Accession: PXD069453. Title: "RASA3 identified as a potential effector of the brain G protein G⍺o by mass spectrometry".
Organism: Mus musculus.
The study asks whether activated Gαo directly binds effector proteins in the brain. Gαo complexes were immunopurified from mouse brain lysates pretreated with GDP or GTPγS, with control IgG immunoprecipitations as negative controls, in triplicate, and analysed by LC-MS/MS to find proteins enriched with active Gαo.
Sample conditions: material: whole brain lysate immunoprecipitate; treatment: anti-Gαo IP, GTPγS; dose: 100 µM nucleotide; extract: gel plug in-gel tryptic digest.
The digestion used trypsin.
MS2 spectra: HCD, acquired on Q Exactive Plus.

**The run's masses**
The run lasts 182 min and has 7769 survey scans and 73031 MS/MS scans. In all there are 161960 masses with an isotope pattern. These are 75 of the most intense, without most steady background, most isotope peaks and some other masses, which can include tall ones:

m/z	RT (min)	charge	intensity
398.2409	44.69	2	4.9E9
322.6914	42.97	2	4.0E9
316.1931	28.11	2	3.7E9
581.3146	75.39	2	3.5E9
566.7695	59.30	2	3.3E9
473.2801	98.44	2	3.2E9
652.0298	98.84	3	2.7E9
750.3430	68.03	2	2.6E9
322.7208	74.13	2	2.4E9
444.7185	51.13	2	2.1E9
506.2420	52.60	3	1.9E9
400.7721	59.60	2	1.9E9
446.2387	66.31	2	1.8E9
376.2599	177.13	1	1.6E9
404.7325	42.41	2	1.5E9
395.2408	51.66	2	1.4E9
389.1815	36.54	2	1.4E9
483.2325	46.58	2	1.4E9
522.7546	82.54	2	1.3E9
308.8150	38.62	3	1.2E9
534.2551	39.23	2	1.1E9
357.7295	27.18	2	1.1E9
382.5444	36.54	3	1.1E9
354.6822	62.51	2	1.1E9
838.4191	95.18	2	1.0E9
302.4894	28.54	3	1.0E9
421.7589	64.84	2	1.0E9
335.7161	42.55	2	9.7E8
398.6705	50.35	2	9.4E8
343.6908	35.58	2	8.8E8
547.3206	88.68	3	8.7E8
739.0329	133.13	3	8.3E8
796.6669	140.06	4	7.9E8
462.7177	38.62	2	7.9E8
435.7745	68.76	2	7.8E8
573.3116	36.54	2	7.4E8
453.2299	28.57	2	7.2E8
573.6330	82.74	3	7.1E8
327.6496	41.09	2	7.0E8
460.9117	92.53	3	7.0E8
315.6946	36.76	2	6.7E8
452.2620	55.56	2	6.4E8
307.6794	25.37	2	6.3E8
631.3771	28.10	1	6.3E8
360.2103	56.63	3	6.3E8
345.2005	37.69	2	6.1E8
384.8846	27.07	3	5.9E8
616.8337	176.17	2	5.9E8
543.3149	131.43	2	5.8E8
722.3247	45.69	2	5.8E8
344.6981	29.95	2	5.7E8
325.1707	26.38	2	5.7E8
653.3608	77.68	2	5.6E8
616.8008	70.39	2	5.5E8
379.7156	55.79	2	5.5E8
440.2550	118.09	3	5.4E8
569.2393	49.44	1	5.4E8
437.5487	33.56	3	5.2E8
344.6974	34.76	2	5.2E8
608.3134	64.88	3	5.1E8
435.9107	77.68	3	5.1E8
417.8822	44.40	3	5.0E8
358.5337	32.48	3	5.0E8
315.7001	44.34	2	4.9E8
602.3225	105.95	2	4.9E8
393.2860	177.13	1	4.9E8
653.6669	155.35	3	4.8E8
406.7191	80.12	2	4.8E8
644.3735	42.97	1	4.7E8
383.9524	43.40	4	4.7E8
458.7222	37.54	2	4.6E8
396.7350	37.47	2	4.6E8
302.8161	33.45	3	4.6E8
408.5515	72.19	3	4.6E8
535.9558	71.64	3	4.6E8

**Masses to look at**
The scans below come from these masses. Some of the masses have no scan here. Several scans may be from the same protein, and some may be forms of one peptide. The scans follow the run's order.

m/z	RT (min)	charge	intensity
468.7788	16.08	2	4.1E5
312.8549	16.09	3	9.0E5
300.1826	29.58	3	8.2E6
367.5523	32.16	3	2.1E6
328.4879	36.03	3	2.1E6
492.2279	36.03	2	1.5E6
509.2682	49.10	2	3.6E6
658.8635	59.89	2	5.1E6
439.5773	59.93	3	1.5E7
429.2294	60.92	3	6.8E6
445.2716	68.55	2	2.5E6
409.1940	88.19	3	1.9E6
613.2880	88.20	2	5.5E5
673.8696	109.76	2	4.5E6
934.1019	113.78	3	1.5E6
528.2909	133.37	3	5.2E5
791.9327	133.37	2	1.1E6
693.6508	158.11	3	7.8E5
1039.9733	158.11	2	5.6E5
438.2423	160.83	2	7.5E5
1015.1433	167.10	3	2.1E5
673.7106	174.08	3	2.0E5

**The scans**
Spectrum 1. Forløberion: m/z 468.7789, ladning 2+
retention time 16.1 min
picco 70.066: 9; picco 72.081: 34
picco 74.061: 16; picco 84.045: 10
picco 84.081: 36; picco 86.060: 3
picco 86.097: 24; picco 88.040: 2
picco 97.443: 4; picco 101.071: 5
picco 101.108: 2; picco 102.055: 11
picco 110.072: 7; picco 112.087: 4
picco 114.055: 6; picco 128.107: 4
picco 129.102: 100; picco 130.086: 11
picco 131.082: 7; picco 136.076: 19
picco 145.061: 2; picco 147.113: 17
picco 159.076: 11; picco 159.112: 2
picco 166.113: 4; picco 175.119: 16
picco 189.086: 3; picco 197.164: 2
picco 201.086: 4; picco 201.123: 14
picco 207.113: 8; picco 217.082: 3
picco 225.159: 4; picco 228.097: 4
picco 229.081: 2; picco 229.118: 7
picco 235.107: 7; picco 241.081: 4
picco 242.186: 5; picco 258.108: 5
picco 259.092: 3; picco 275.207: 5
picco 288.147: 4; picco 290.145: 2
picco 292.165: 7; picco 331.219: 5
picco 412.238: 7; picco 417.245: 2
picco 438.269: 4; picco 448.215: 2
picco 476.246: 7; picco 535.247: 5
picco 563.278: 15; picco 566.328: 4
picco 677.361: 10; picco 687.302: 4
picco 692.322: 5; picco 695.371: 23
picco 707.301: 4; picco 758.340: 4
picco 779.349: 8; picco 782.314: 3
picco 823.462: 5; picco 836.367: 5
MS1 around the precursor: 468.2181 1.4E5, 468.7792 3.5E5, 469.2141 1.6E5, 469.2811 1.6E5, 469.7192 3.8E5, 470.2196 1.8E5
Marked peaks:
ion	m/z
y1 +K	147.113
y2 +K	275.207
y3 +Y	438.269
y4 +Q	566.328
y5 +E	695.371
y6 +K	823.462
y6^2	412.238
b2 +LK	242.186
y1-18	129.102
y1-17	130.086
y5-18	677.361
b2-17	225.159
Imm-E-18	84.045
Imm-K-17	84.081
Imm-L/I	86.097
Imm-Q	101.071
Imm-K	101.108
Imm-E	102.055
Imm-Y	136.076
Assignment: LKEQYKK (99%)
Source protein: Striatin (Strn, O55106) (or a close relative)

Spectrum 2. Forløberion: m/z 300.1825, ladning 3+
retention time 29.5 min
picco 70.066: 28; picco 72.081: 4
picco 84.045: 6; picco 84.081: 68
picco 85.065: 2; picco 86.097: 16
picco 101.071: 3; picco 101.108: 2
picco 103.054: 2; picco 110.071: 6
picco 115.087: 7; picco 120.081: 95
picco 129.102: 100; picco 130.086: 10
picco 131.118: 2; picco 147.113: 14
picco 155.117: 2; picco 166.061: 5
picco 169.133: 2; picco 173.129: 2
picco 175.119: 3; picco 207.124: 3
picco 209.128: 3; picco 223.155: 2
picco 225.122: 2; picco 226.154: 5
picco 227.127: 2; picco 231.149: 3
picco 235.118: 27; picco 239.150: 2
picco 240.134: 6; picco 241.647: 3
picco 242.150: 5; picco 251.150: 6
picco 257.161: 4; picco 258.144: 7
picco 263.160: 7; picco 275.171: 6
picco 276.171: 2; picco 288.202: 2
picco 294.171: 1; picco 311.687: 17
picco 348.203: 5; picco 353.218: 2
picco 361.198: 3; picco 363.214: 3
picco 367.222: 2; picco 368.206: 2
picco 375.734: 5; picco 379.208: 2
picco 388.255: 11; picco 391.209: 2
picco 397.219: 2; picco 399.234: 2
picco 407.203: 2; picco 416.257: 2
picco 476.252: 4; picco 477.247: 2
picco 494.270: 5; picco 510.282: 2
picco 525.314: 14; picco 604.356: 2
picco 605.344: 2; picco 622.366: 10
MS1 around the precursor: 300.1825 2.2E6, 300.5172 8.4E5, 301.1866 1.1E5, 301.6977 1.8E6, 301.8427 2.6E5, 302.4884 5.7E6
Marked peaks:
ion	m/z
y1 +K	147.113
y2 +Q	275.171
y3 +L	388.255
y4 +H	525.314
y4^2	263.160
y5 +P	622.366
y5^2	311.687
y6^2 +K	375.734
b2 +FK	276.171
b4 +PH	510.282
y1-18	129.102
y1-17	130.086
y2-18	257.161
y2-17	258.144
y6-17^2	367.222
parent-17^3	294.171
internal PH-28	207.124
internal HL-28	223.155
internal KP	226.154
internal PH	235.118
internal LQ	242.150
internal HL	251.150
internal PHL	348.203
internal KPH	363.214
internal HLQ	379.208
Imm-P	70.066
Imm-Q-17	84.045
Imm-K-17	84.081
Imm-L/I	86.097
Imm-Q	101.071
Imm-K	101.108
Imm-H	110.071
Imm-F	120.081
Assignment: FKPHLQK via the M+1 peak (99%)
Source protein: Tumor necrosis factor alpha-induced protein 8 (Tnfaip8, Q921Z5)

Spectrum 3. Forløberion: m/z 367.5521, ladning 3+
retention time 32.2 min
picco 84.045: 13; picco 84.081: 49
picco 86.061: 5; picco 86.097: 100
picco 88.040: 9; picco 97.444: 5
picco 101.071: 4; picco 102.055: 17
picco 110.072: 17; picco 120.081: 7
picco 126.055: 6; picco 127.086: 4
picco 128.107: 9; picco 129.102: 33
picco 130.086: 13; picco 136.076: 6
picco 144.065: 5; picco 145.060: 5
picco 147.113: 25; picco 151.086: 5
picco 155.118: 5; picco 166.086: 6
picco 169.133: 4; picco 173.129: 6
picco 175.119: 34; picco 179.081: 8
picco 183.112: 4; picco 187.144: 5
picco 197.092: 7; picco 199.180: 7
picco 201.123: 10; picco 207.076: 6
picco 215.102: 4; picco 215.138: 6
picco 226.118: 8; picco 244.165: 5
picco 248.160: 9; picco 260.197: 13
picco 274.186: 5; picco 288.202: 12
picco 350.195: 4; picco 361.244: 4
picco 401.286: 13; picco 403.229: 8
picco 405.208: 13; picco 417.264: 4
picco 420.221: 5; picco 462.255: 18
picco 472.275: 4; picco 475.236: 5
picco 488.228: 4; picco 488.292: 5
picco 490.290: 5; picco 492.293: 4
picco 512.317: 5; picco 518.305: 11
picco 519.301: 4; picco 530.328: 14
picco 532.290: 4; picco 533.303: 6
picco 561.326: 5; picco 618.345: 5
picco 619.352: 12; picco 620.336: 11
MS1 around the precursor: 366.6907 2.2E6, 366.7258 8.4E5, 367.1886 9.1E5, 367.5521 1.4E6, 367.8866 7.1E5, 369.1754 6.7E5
Marked peaks:
ion	m/z
y1 +R	175.119
y2 +L	288.202
y3 +L	401.286
y4 +E	530.328
b2^2 +KK	129.102
y4-18	512.317
Imm-E-18	84.045
Imm-K-17	84.081
Imm-L/I	86.097
Imm-E	102.055
Assignment: KKNEAELLR (99%)
Source protein: Leucine zipper putative tumor suppressor 1 (Lzts1, P60853)

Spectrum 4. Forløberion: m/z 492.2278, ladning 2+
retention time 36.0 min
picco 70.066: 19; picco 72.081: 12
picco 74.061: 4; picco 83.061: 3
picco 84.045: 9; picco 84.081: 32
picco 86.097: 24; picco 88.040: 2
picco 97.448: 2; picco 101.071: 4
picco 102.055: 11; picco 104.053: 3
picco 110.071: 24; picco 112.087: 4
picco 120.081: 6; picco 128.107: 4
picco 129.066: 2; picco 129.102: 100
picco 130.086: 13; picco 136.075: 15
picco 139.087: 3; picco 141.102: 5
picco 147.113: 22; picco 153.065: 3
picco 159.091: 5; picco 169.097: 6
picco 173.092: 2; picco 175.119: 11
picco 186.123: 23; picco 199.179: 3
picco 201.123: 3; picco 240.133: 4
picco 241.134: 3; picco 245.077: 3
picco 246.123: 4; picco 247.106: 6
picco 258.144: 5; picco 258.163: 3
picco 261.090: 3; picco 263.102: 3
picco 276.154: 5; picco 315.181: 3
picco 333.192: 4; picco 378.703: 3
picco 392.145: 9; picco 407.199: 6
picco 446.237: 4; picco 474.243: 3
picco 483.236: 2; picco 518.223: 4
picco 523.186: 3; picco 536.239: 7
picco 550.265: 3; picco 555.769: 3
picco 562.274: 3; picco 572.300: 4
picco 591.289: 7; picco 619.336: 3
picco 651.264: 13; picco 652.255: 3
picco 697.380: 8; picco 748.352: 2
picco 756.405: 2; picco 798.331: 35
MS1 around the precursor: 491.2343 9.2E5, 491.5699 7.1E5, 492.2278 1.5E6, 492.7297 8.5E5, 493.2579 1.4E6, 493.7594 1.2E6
Marked peaks:
ion	m/z
y1 +K	147.113
y2 +E	276.154
y3 +M	407.199
y4 +E	536.239
y5 +D	651.264
y6 +F	798.331
b2 +GK	186.123
b3 +F	333.192
y1-18	129.102
y1-17	130.086
y2-18	258.144
y4-18	518.223
b2-17	169.097
b3-18	315.181
internal FDE	392.145
internal FDEM	523.186
Imm-E-18	84.045
Imm-K-17	84.081
Imm-D	88.040
Imm-E	102.055
Imm-M	104.053
Imm-F	120.081
Assignment: GKFDEMEK (99%)
Source protein: Nexilin (Nexn, Q7TPW1)

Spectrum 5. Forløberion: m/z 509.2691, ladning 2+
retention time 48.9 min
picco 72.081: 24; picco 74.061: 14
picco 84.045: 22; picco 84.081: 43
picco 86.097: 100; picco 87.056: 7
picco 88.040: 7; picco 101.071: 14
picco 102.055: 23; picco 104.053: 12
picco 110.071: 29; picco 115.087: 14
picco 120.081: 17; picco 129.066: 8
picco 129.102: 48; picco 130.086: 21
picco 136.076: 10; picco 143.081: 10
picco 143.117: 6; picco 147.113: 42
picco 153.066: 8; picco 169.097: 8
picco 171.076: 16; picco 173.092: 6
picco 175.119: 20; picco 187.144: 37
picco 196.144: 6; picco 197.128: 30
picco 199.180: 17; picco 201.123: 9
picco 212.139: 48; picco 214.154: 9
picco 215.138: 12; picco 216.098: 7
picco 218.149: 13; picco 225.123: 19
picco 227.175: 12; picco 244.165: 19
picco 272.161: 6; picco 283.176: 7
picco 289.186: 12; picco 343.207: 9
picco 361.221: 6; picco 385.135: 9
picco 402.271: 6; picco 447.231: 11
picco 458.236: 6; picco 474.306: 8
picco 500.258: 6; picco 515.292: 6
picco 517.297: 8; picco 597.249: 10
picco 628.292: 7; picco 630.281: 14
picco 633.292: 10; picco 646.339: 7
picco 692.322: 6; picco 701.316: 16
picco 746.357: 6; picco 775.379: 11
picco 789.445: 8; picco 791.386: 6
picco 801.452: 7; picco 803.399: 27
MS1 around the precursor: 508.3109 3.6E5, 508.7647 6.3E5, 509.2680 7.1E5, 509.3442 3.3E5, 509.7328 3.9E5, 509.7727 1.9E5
Marked peaks:
ion	m/z
y1 +K	147.113
y2 +A	218.149
y3 +A	289.186
y4 +I	402.271
y5 +D	517.297
y6 +E	646.339
y7 +E	775.379
y1-18	129.102
y1-17	130.086
y2-17	201.123
y3-17	272.161
b2-17	225.123
b5-18	597.249
a1	101.071
a2	214.154
parent-17^2	500.258
Imm-E-18	84.045
Imm-K-17	84.081
Imm-L/I	86.097
Imm-D	88.040
Imm-E	102.055
Assignment: QLEEDIAAK via the M+1 peak (90%); else TLGLADSGQR (5%)
More than one peptide fits the precursor and some of the fragments.
Source protein: Tropomyosin 1, alpha (Tpm1, F8WID5)

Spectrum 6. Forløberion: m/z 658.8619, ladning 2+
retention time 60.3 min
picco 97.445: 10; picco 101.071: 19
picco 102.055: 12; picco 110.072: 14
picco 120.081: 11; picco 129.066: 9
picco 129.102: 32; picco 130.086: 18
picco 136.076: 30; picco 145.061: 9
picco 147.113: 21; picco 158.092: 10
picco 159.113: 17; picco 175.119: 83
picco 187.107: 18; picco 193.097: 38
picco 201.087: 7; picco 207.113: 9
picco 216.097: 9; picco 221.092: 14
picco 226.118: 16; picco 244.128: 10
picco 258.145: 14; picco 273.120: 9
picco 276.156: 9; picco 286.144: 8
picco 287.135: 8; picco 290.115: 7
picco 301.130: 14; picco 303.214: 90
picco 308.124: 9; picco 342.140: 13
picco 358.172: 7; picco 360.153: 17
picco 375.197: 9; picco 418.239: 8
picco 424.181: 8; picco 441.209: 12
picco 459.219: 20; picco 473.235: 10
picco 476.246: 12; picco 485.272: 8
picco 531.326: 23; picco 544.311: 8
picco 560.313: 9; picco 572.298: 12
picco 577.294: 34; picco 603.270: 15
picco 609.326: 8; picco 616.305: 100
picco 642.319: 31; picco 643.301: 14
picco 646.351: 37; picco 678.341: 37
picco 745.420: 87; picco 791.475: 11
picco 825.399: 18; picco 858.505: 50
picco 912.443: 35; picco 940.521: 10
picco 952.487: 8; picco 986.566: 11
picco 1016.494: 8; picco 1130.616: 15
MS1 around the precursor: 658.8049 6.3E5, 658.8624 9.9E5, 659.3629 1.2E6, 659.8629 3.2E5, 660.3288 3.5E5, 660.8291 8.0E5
Marked peaks:
ion	m/z
y1 +R	175.119
y2 +K	303.214
y3 +D	418.239
y4 +I	531.326
y5 +D	646.351
y6 +V	745.420
y7 +I	858.505
y8 +Q	986.566
y10 +GS	1130.616
y11^2 +S	609.326
b2 +VS	187.107
b3 +G	244.128
b5 +SQ	459.219
b6 +I	572.298
y1-17	158.092
y8-17^2	485.272
b3-18	226.118
b5-18	441.209
a2	159.113
a6	544.311
internal SG	145.061
internal SQ	216.097
internal GSQ	273.120
internal SGSQ	360.153
Imm-Q	101.071
Assignment: VSGSQIVDIDKR (99%)
Source protein: Gamma-aminobutyric acid receptor-associated protein-like 2 (Gabarapl2, P60521)

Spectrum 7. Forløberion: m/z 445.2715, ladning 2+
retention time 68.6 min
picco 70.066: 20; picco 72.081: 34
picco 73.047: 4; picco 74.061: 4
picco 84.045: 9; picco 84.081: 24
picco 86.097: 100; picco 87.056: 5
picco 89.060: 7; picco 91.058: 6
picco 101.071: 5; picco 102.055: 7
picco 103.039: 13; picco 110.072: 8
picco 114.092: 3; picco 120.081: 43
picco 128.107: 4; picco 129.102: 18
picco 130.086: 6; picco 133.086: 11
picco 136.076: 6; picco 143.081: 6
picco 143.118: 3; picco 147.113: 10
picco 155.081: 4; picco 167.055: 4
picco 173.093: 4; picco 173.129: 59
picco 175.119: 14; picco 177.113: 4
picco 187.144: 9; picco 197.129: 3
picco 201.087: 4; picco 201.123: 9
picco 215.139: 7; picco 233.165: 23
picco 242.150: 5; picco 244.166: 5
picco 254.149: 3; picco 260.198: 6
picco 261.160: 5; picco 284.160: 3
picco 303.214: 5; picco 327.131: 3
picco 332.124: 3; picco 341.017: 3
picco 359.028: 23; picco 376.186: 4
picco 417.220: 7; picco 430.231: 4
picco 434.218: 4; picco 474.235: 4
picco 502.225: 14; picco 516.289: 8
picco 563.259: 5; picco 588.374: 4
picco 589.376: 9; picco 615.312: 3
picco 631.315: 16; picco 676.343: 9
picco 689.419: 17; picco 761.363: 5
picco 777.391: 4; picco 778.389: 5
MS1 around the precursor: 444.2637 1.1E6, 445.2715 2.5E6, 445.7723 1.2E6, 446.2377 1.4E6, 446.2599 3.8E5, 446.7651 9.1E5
Marked peaks:
ion	m/z
y1 +K	147.113
y2 +L	260.198
y5 +EAK	588.374
y6 +T	689.419
b2 +VT	201.123
y1-18	129.102
y1-17	130.086
b3-18	284.160
a2	173.129
internal TEAK	430.231
Imm-V	72.081
Imm-T	74.061
Imm-E-18	84.045
Imm-K-17	84.081
Imm-L/I	86.097
Imm-E	102.055
Assignment: VTTEAKLK (60%); else anything else (40%)
Likely also present: LFDVGGQR (2+, m/z 446.24): y1 175.119, b2 261.160, b3 376.186, y4 417.220, y5 516.289, y6 631.315, y7 778.389

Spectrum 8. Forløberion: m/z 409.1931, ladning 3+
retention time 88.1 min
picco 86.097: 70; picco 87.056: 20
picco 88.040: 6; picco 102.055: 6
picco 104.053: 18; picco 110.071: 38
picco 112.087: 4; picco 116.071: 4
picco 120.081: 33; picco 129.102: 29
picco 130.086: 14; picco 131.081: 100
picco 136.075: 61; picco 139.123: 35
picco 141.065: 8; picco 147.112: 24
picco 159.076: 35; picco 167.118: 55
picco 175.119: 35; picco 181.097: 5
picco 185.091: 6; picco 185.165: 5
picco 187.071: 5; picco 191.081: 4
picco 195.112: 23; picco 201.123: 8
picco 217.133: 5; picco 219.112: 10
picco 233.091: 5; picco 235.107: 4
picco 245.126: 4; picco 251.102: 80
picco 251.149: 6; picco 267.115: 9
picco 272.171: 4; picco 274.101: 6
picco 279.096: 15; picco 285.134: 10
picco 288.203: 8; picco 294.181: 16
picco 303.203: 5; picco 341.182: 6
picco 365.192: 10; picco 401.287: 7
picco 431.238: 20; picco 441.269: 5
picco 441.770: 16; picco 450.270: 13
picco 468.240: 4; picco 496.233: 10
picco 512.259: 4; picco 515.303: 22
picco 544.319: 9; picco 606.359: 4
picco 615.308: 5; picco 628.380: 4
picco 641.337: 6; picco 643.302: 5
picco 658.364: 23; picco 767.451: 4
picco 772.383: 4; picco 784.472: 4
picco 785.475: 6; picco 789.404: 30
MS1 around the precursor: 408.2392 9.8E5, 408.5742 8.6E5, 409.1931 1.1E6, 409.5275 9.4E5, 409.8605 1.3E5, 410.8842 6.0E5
Marked peaks:
ion	m/z
y1 +K	147.112
y2 +F	294.181
y3 +H	431.238
y4 +L	544.319
y5 +N	658.364
y6 +M	789.404
b2 +SA	159.076
b3 +D	274.101
y1-18	129.102
y1-17	130.086
y5-17	641.337
y6-17	772.383
b2-18	141.065
a2	131.081
internal AD	187.071
internal DY-28	251.102
internal LH	251.149
internal DY	279.096
internal HF	285.134
internal NLH	365.192
internal MNLH	496.233
internal NLHF	512.259
Imm-L/I	86.097
Imm-N	87.056
Imm-D	88.040
Imm-M	104.053
Imm-H	110.071
Imm-F	120.081
Imm-Y	136.075
Assignment: SADYMNLHFK (99%)
Source protein: Protein unc-13 homolog A (Unc13a, Q4KUS2) (or a close relative)

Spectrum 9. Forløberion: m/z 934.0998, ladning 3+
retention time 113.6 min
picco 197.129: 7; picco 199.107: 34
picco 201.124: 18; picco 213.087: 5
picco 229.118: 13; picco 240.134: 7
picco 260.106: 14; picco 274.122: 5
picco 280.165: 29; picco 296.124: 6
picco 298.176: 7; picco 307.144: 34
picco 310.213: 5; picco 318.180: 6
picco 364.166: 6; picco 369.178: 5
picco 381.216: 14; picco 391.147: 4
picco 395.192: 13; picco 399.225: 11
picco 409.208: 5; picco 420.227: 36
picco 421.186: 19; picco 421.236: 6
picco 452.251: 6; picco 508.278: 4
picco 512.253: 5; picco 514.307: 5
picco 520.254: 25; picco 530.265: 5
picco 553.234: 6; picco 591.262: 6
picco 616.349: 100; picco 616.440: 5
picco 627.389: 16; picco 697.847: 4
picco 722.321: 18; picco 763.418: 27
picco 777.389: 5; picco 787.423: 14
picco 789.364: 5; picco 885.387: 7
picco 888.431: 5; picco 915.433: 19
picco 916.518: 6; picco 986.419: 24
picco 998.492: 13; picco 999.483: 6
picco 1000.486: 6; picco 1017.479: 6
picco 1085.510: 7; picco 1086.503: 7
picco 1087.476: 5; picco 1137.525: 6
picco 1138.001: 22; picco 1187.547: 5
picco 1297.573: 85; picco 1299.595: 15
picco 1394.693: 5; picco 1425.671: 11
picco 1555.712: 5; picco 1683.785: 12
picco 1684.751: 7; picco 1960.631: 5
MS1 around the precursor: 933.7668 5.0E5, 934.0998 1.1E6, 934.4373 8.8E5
Marked peaks:
ion	m/z
y2 +C(cam)K	307.144
y3 +G	364.166
y4 +G	421.186
y5 +V	520.254
y7 +SD	722.321
y8 +Y	885.387
y9 +T	986.419
y12 +PDV	1297.573
y13 +K	1425.671
y19^2	1087.476
y20^2 +T	1138.001
y21^2 +V	1187.547
b2 +ID	229.118
b4-18	409.208
b5-18	508.278
a2	201.124
a3	298.176
internal PTVT	399.225
internal PTVTM	530.265
Assignment: IDPTVTMMQ(deam)VEEKPDVTYSDVGGC(cam)K (30%); else IDPTVTMMQVEEKPDVTYSDVGGC(cam)K via the M+1 peak (15%); else anything else (55%)
The 1 Da shift has two readings: isotope or deamidation.
Source protein: 26S proteasome regulatory subunit 7 (Psmc2, P46471), if the peptide is right

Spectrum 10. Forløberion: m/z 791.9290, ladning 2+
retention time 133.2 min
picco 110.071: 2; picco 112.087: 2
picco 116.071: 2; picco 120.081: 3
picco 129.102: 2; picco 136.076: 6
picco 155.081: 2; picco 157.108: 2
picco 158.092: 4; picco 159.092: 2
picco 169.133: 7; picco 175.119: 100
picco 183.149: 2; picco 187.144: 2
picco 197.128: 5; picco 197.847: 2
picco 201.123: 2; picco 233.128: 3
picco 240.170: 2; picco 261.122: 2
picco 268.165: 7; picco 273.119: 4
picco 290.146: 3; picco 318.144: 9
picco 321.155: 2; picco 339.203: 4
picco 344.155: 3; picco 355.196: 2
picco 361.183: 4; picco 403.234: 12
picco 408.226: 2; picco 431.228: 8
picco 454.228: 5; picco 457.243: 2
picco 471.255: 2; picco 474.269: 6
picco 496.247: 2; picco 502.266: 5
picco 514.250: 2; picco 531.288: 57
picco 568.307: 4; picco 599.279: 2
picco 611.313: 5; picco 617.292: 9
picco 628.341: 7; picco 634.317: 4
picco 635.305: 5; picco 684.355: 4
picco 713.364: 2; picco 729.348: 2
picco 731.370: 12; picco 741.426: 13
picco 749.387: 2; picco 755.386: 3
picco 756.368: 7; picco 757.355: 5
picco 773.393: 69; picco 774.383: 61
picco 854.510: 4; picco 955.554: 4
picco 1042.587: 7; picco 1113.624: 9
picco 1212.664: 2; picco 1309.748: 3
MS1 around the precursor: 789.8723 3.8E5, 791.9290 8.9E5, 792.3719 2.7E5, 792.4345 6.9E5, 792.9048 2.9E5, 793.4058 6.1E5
Marked peaks:
ion	m/z
y1 +R	175.119
y6	741.426
y7 +L	854.510
y8 +T	955.554
y9 +S	1042.587
y10 +A	1113.624
y12 +PV	1309.748
b7	729.348
y1-18	157.108
y1-17	158.092
internal PVA	268.165
internal SPVA	355.196
Imm-R-17	112.087
Imm-W	159.092
Assignment: WSPVASTLPELVQR (90%)
Source protein: Dynactin subunit 2 (Dctn2, Q99KJ8)

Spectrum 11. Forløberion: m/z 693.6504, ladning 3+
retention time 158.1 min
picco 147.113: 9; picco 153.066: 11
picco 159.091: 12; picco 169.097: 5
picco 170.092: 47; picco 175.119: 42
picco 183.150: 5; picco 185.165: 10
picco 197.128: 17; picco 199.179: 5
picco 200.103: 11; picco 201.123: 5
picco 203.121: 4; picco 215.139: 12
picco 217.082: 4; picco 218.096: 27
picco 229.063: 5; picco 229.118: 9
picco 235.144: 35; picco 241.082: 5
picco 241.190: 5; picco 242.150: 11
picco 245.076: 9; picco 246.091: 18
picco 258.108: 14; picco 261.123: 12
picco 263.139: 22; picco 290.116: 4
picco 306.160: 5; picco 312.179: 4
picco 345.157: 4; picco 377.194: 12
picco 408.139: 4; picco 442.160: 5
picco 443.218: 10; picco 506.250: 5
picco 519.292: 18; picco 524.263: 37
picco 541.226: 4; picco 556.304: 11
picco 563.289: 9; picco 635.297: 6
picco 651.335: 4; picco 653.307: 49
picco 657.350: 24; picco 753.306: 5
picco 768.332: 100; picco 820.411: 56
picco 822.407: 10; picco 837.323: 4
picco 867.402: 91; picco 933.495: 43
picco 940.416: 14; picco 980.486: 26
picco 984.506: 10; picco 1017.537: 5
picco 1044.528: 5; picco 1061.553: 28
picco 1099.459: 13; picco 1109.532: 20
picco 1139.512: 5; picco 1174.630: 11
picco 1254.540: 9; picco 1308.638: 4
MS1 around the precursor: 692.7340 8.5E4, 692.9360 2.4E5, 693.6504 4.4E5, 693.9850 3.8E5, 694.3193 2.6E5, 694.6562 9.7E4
Marked peaks:
ion	m/z
y1 +R	175.119
y2 +M	306.160
y3 +A	377.194
y4 +F	524.263
y5 +E	653.307
y6 +D	768.332
y7 +V	867.402
y8 +I	980.486
y9 +E	1109.532
y11 +AQ	1308.638
b2 +VY	263.139
b4 +YD	541.226
b9	1099.459
y5-18	635.297
b6-18	753.306
a2	235.144
internal AQ	200.103
internal DE-28	217.082
internal DE	245.076
internal QE	258.108
internal YDE	408.139
internal YYD	442.160
Assignment: VYYDETAQEIVDEFAMR (99%)
Source protein: Protein unc-13 homolog A (Unc13a, Q4KUS2)
Likely also present: NMVDPSQHIFDDAQLQIYTLMHR (4+, m/z 693.84): b2 246.091, y2 312.179, b3 345.157, y3 443.218, y4 556.304, y5 657.350, y6 820.411, y7 933.495, y8 1061.553

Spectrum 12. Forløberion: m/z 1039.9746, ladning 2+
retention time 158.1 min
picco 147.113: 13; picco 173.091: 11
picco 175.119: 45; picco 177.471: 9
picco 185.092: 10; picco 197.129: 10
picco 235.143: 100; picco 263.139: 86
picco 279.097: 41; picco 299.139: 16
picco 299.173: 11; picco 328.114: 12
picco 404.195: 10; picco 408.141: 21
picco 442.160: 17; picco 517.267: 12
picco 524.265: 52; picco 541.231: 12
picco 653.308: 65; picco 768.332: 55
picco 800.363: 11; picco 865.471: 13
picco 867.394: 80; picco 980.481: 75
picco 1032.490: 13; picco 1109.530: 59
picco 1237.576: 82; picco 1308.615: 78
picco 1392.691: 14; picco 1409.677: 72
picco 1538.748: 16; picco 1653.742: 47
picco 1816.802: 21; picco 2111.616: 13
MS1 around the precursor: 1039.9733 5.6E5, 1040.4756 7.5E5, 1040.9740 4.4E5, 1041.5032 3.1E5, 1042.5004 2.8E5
The same neutral mass as scan 11, in a different charge state and at about the same time. Recurring here: scan 11's y1, y4, y5, y6, y7, y8, y9 and y11.
Marked peaks:
ion	m/z
y1 +R	175.119
y4 +FAM	524.265
y5 +E	653.308
y6 +D	768.332
y7 +V	867.394
y8 +I	980.481
y9 +E	1109.530
y10 +Q	1237.576
y11 +A	1308.615
y12 +T	1409.677
y14 +DE	1653.742
y15 +Y	1816.802
b2 +VY	263.139
b4 +YD	541.231
a2	235.143
internal TA	173.091
internal YD	279.097
internal YDE	408.141
internal YYD	442.160
Assignment: VYYDETAQEIVDEFAMR (99%)
Source protein: Protein unc-13 homolog A (Unc13a, Q4KUS2)

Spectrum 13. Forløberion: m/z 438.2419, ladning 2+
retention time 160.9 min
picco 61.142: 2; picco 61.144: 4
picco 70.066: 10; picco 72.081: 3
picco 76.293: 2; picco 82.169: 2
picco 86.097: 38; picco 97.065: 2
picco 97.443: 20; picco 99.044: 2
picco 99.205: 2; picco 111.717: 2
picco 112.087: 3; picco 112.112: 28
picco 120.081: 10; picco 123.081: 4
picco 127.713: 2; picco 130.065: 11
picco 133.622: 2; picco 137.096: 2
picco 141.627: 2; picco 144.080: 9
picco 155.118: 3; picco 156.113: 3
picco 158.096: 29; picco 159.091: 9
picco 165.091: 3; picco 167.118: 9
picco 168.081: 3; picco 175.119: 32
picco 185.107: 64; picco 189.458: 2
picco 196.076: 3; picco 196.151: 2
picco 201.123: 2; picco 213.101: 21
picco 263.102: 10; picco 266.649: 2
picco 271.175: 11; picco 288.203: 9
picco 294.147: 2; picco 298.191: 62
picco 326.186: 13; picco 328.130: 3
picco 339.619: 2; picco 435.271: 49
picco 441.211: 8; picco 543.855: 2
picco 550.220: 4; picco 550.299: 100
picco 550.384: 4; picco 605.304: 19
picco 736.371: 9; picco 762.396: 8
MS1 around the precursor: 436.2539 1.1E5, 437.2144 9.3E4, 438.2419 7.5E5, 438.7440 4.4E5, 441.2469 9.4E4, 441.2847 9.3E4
Marked peaks: -
Assignment: no confident match

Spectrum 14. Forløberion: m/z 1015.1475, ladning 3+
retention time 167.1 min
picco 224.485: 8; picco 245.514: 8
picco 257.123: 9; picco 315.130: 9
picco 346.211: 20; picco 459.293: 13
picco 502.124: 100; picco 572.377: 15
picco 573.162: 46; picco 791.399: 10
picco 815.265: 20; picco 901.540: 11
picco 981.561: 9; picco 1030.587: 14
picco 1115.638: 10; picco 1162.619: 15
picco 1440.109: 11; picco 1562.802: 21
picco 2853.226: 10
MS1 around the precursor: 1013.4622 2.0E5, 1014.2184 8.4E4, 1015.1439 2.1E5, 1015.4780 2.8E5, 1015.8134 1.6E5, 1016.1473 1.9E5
Marked peaks:
ion	m/z
y3 +QAK	346.211
y4 +L	459.293
y5 +L	572.377
y8 +TVE	901.540
y9 +E	1030.587
y14	1562.802
b4	502.124
b5 +A	573.162
b7 +QN	815.265
internal QGA	257.123
internal DAQ	315.130
Assignment: C(cam)DQ(-nh3)DAQNPLSAGLQGAC(cam)LMETVELLQAK (30%); else anything else (70%)
Source protein: Dynactin subunit 2 (Dctn2, Q99KJ8), if the peptide is right

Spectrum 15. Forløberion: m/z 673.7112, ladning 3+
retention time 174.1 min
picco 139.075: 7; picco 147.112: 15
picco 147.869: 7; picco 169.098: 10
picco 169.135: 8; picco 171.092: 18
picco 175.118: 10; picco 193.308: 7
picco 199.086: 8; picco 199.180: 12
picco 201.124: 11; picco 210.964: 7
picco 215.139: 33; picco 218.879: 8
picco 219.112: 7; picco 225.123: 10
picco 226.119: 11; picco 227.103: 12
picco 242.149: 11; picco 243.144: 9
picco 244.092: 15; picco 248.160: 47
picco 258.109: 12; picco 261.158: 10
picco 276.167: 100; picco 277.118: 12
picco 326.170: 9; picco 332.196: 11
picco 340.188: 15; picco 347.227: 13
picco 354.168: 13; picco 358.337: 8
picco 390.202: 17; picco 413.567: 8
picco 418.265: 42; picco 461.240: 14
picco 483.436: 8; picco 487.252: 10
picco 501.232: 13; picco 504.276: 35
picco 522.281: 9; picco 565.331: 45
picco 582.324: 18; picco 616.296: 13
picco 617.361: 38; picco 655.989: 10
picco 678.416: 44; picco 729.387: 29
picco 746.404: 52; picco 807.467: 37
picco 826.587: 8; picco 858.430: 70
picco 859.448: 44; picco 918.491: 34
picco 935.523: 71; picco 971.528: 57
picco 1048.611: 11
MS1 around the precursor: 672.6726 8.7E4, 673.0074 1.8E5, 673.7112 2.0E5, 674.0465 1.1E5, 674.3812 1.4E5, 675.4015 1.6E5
Marked peaks:
ion	m/z
y1 +K	147.112
y2 +T	248.160
y3 +V	347.227
y4 +A	418.265
y5 +F	565.331
y6 +I	678.416
y7 +E	807.467
y8 +Q	935.523
y9 +I	1048.611
b2 +NK	243.144
b5 +PEI	582.324
b6 +F	729.387
b7 +E	858.430
b8 +L	971.528
y4-17^2	201.124
y8-17	918.491
b2-17	226.119
internal FA	219.112
internal PE	227.103
internal IQ	242.149
internal QE	258.109
internal IF	261.158
internal FE	277.118
internal IFA	332.196
internal PEI	340.188
internal EIF	390.202
internal EIFA	461.240
internal PEIF	487.252
internal PEIFE	616.296
Assignment: NKPEIFELIQEIFAVTK (99%)
Source protein: Protein unc-13 homolog A (Unc13a, Q4KUS2)

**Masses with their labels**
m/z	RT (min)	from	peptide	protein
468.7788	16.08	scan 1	LKEQYKK	Strn (or a close relative)
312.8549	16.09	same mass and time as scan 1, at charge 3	LKEQYKK	Strn (or a close relative)
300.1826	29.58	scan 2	FKPHLQK via the M+1 peak	Tnfaip8
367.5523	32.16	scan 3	KKNEAELLR	Lzts1
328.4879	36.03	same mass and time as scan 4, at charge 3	GKFDEMEK	Nexn
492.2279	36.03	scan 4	GKFDEMEK	Nexn
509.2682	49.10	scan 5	QLEEDIAAK via the M+1 peak	Tpm1
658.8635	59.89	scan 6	VSGSQIVDIDKR	Gabarapl2
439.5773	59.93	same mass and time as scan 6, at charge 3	VSGSQIVDIDKR	Gabarapl2
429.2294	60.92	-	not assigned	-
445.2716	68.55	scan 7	VTTEAKLK (uncertain)	-
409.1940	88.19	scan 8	SADYMNLHFK	Unc13a (or a close relative)
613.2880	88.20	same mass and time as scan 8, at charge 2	SADYMNLHFK	Unc13a (or a close relative)
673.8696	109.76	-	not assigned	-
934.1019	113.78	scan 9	IDPTVTMMQ(deam)VEEKPDVTYSDVGGC(cam)K (only a guess)	Psmc2, if the peptide is right
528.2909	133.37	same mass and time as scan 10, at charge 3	WSPVASTLPELVQR	Dctn2
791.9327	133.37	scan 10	WSPVASTLPELVQR	Dctn2
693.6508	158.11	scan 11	VYYDETAQEIVDEFAMR	Unc13a
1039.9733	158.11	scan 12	VYYDETAQEIVDEFAMR	Unc13a
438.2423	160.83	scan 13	not assigned	-
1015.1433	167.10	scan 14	C(cam)DQ(-nh3)DAQNPLSAGLQGAC(cam)LMETVELLQAK (only a guess)	Dctn2, if the peptide is right
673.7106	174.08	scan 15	NKPEIFELIQEIFAVTK	Unc13a

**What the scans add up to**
- Scans 8, 11, 12 and 15: 3 peptides of Protein unc-13 homolog A (Unc13a, Q4KUS2). These scans cover residues 646-662, 861-877 and 1119-1128 of its 1712 residues. 1 of the peptides could also come from a close relative.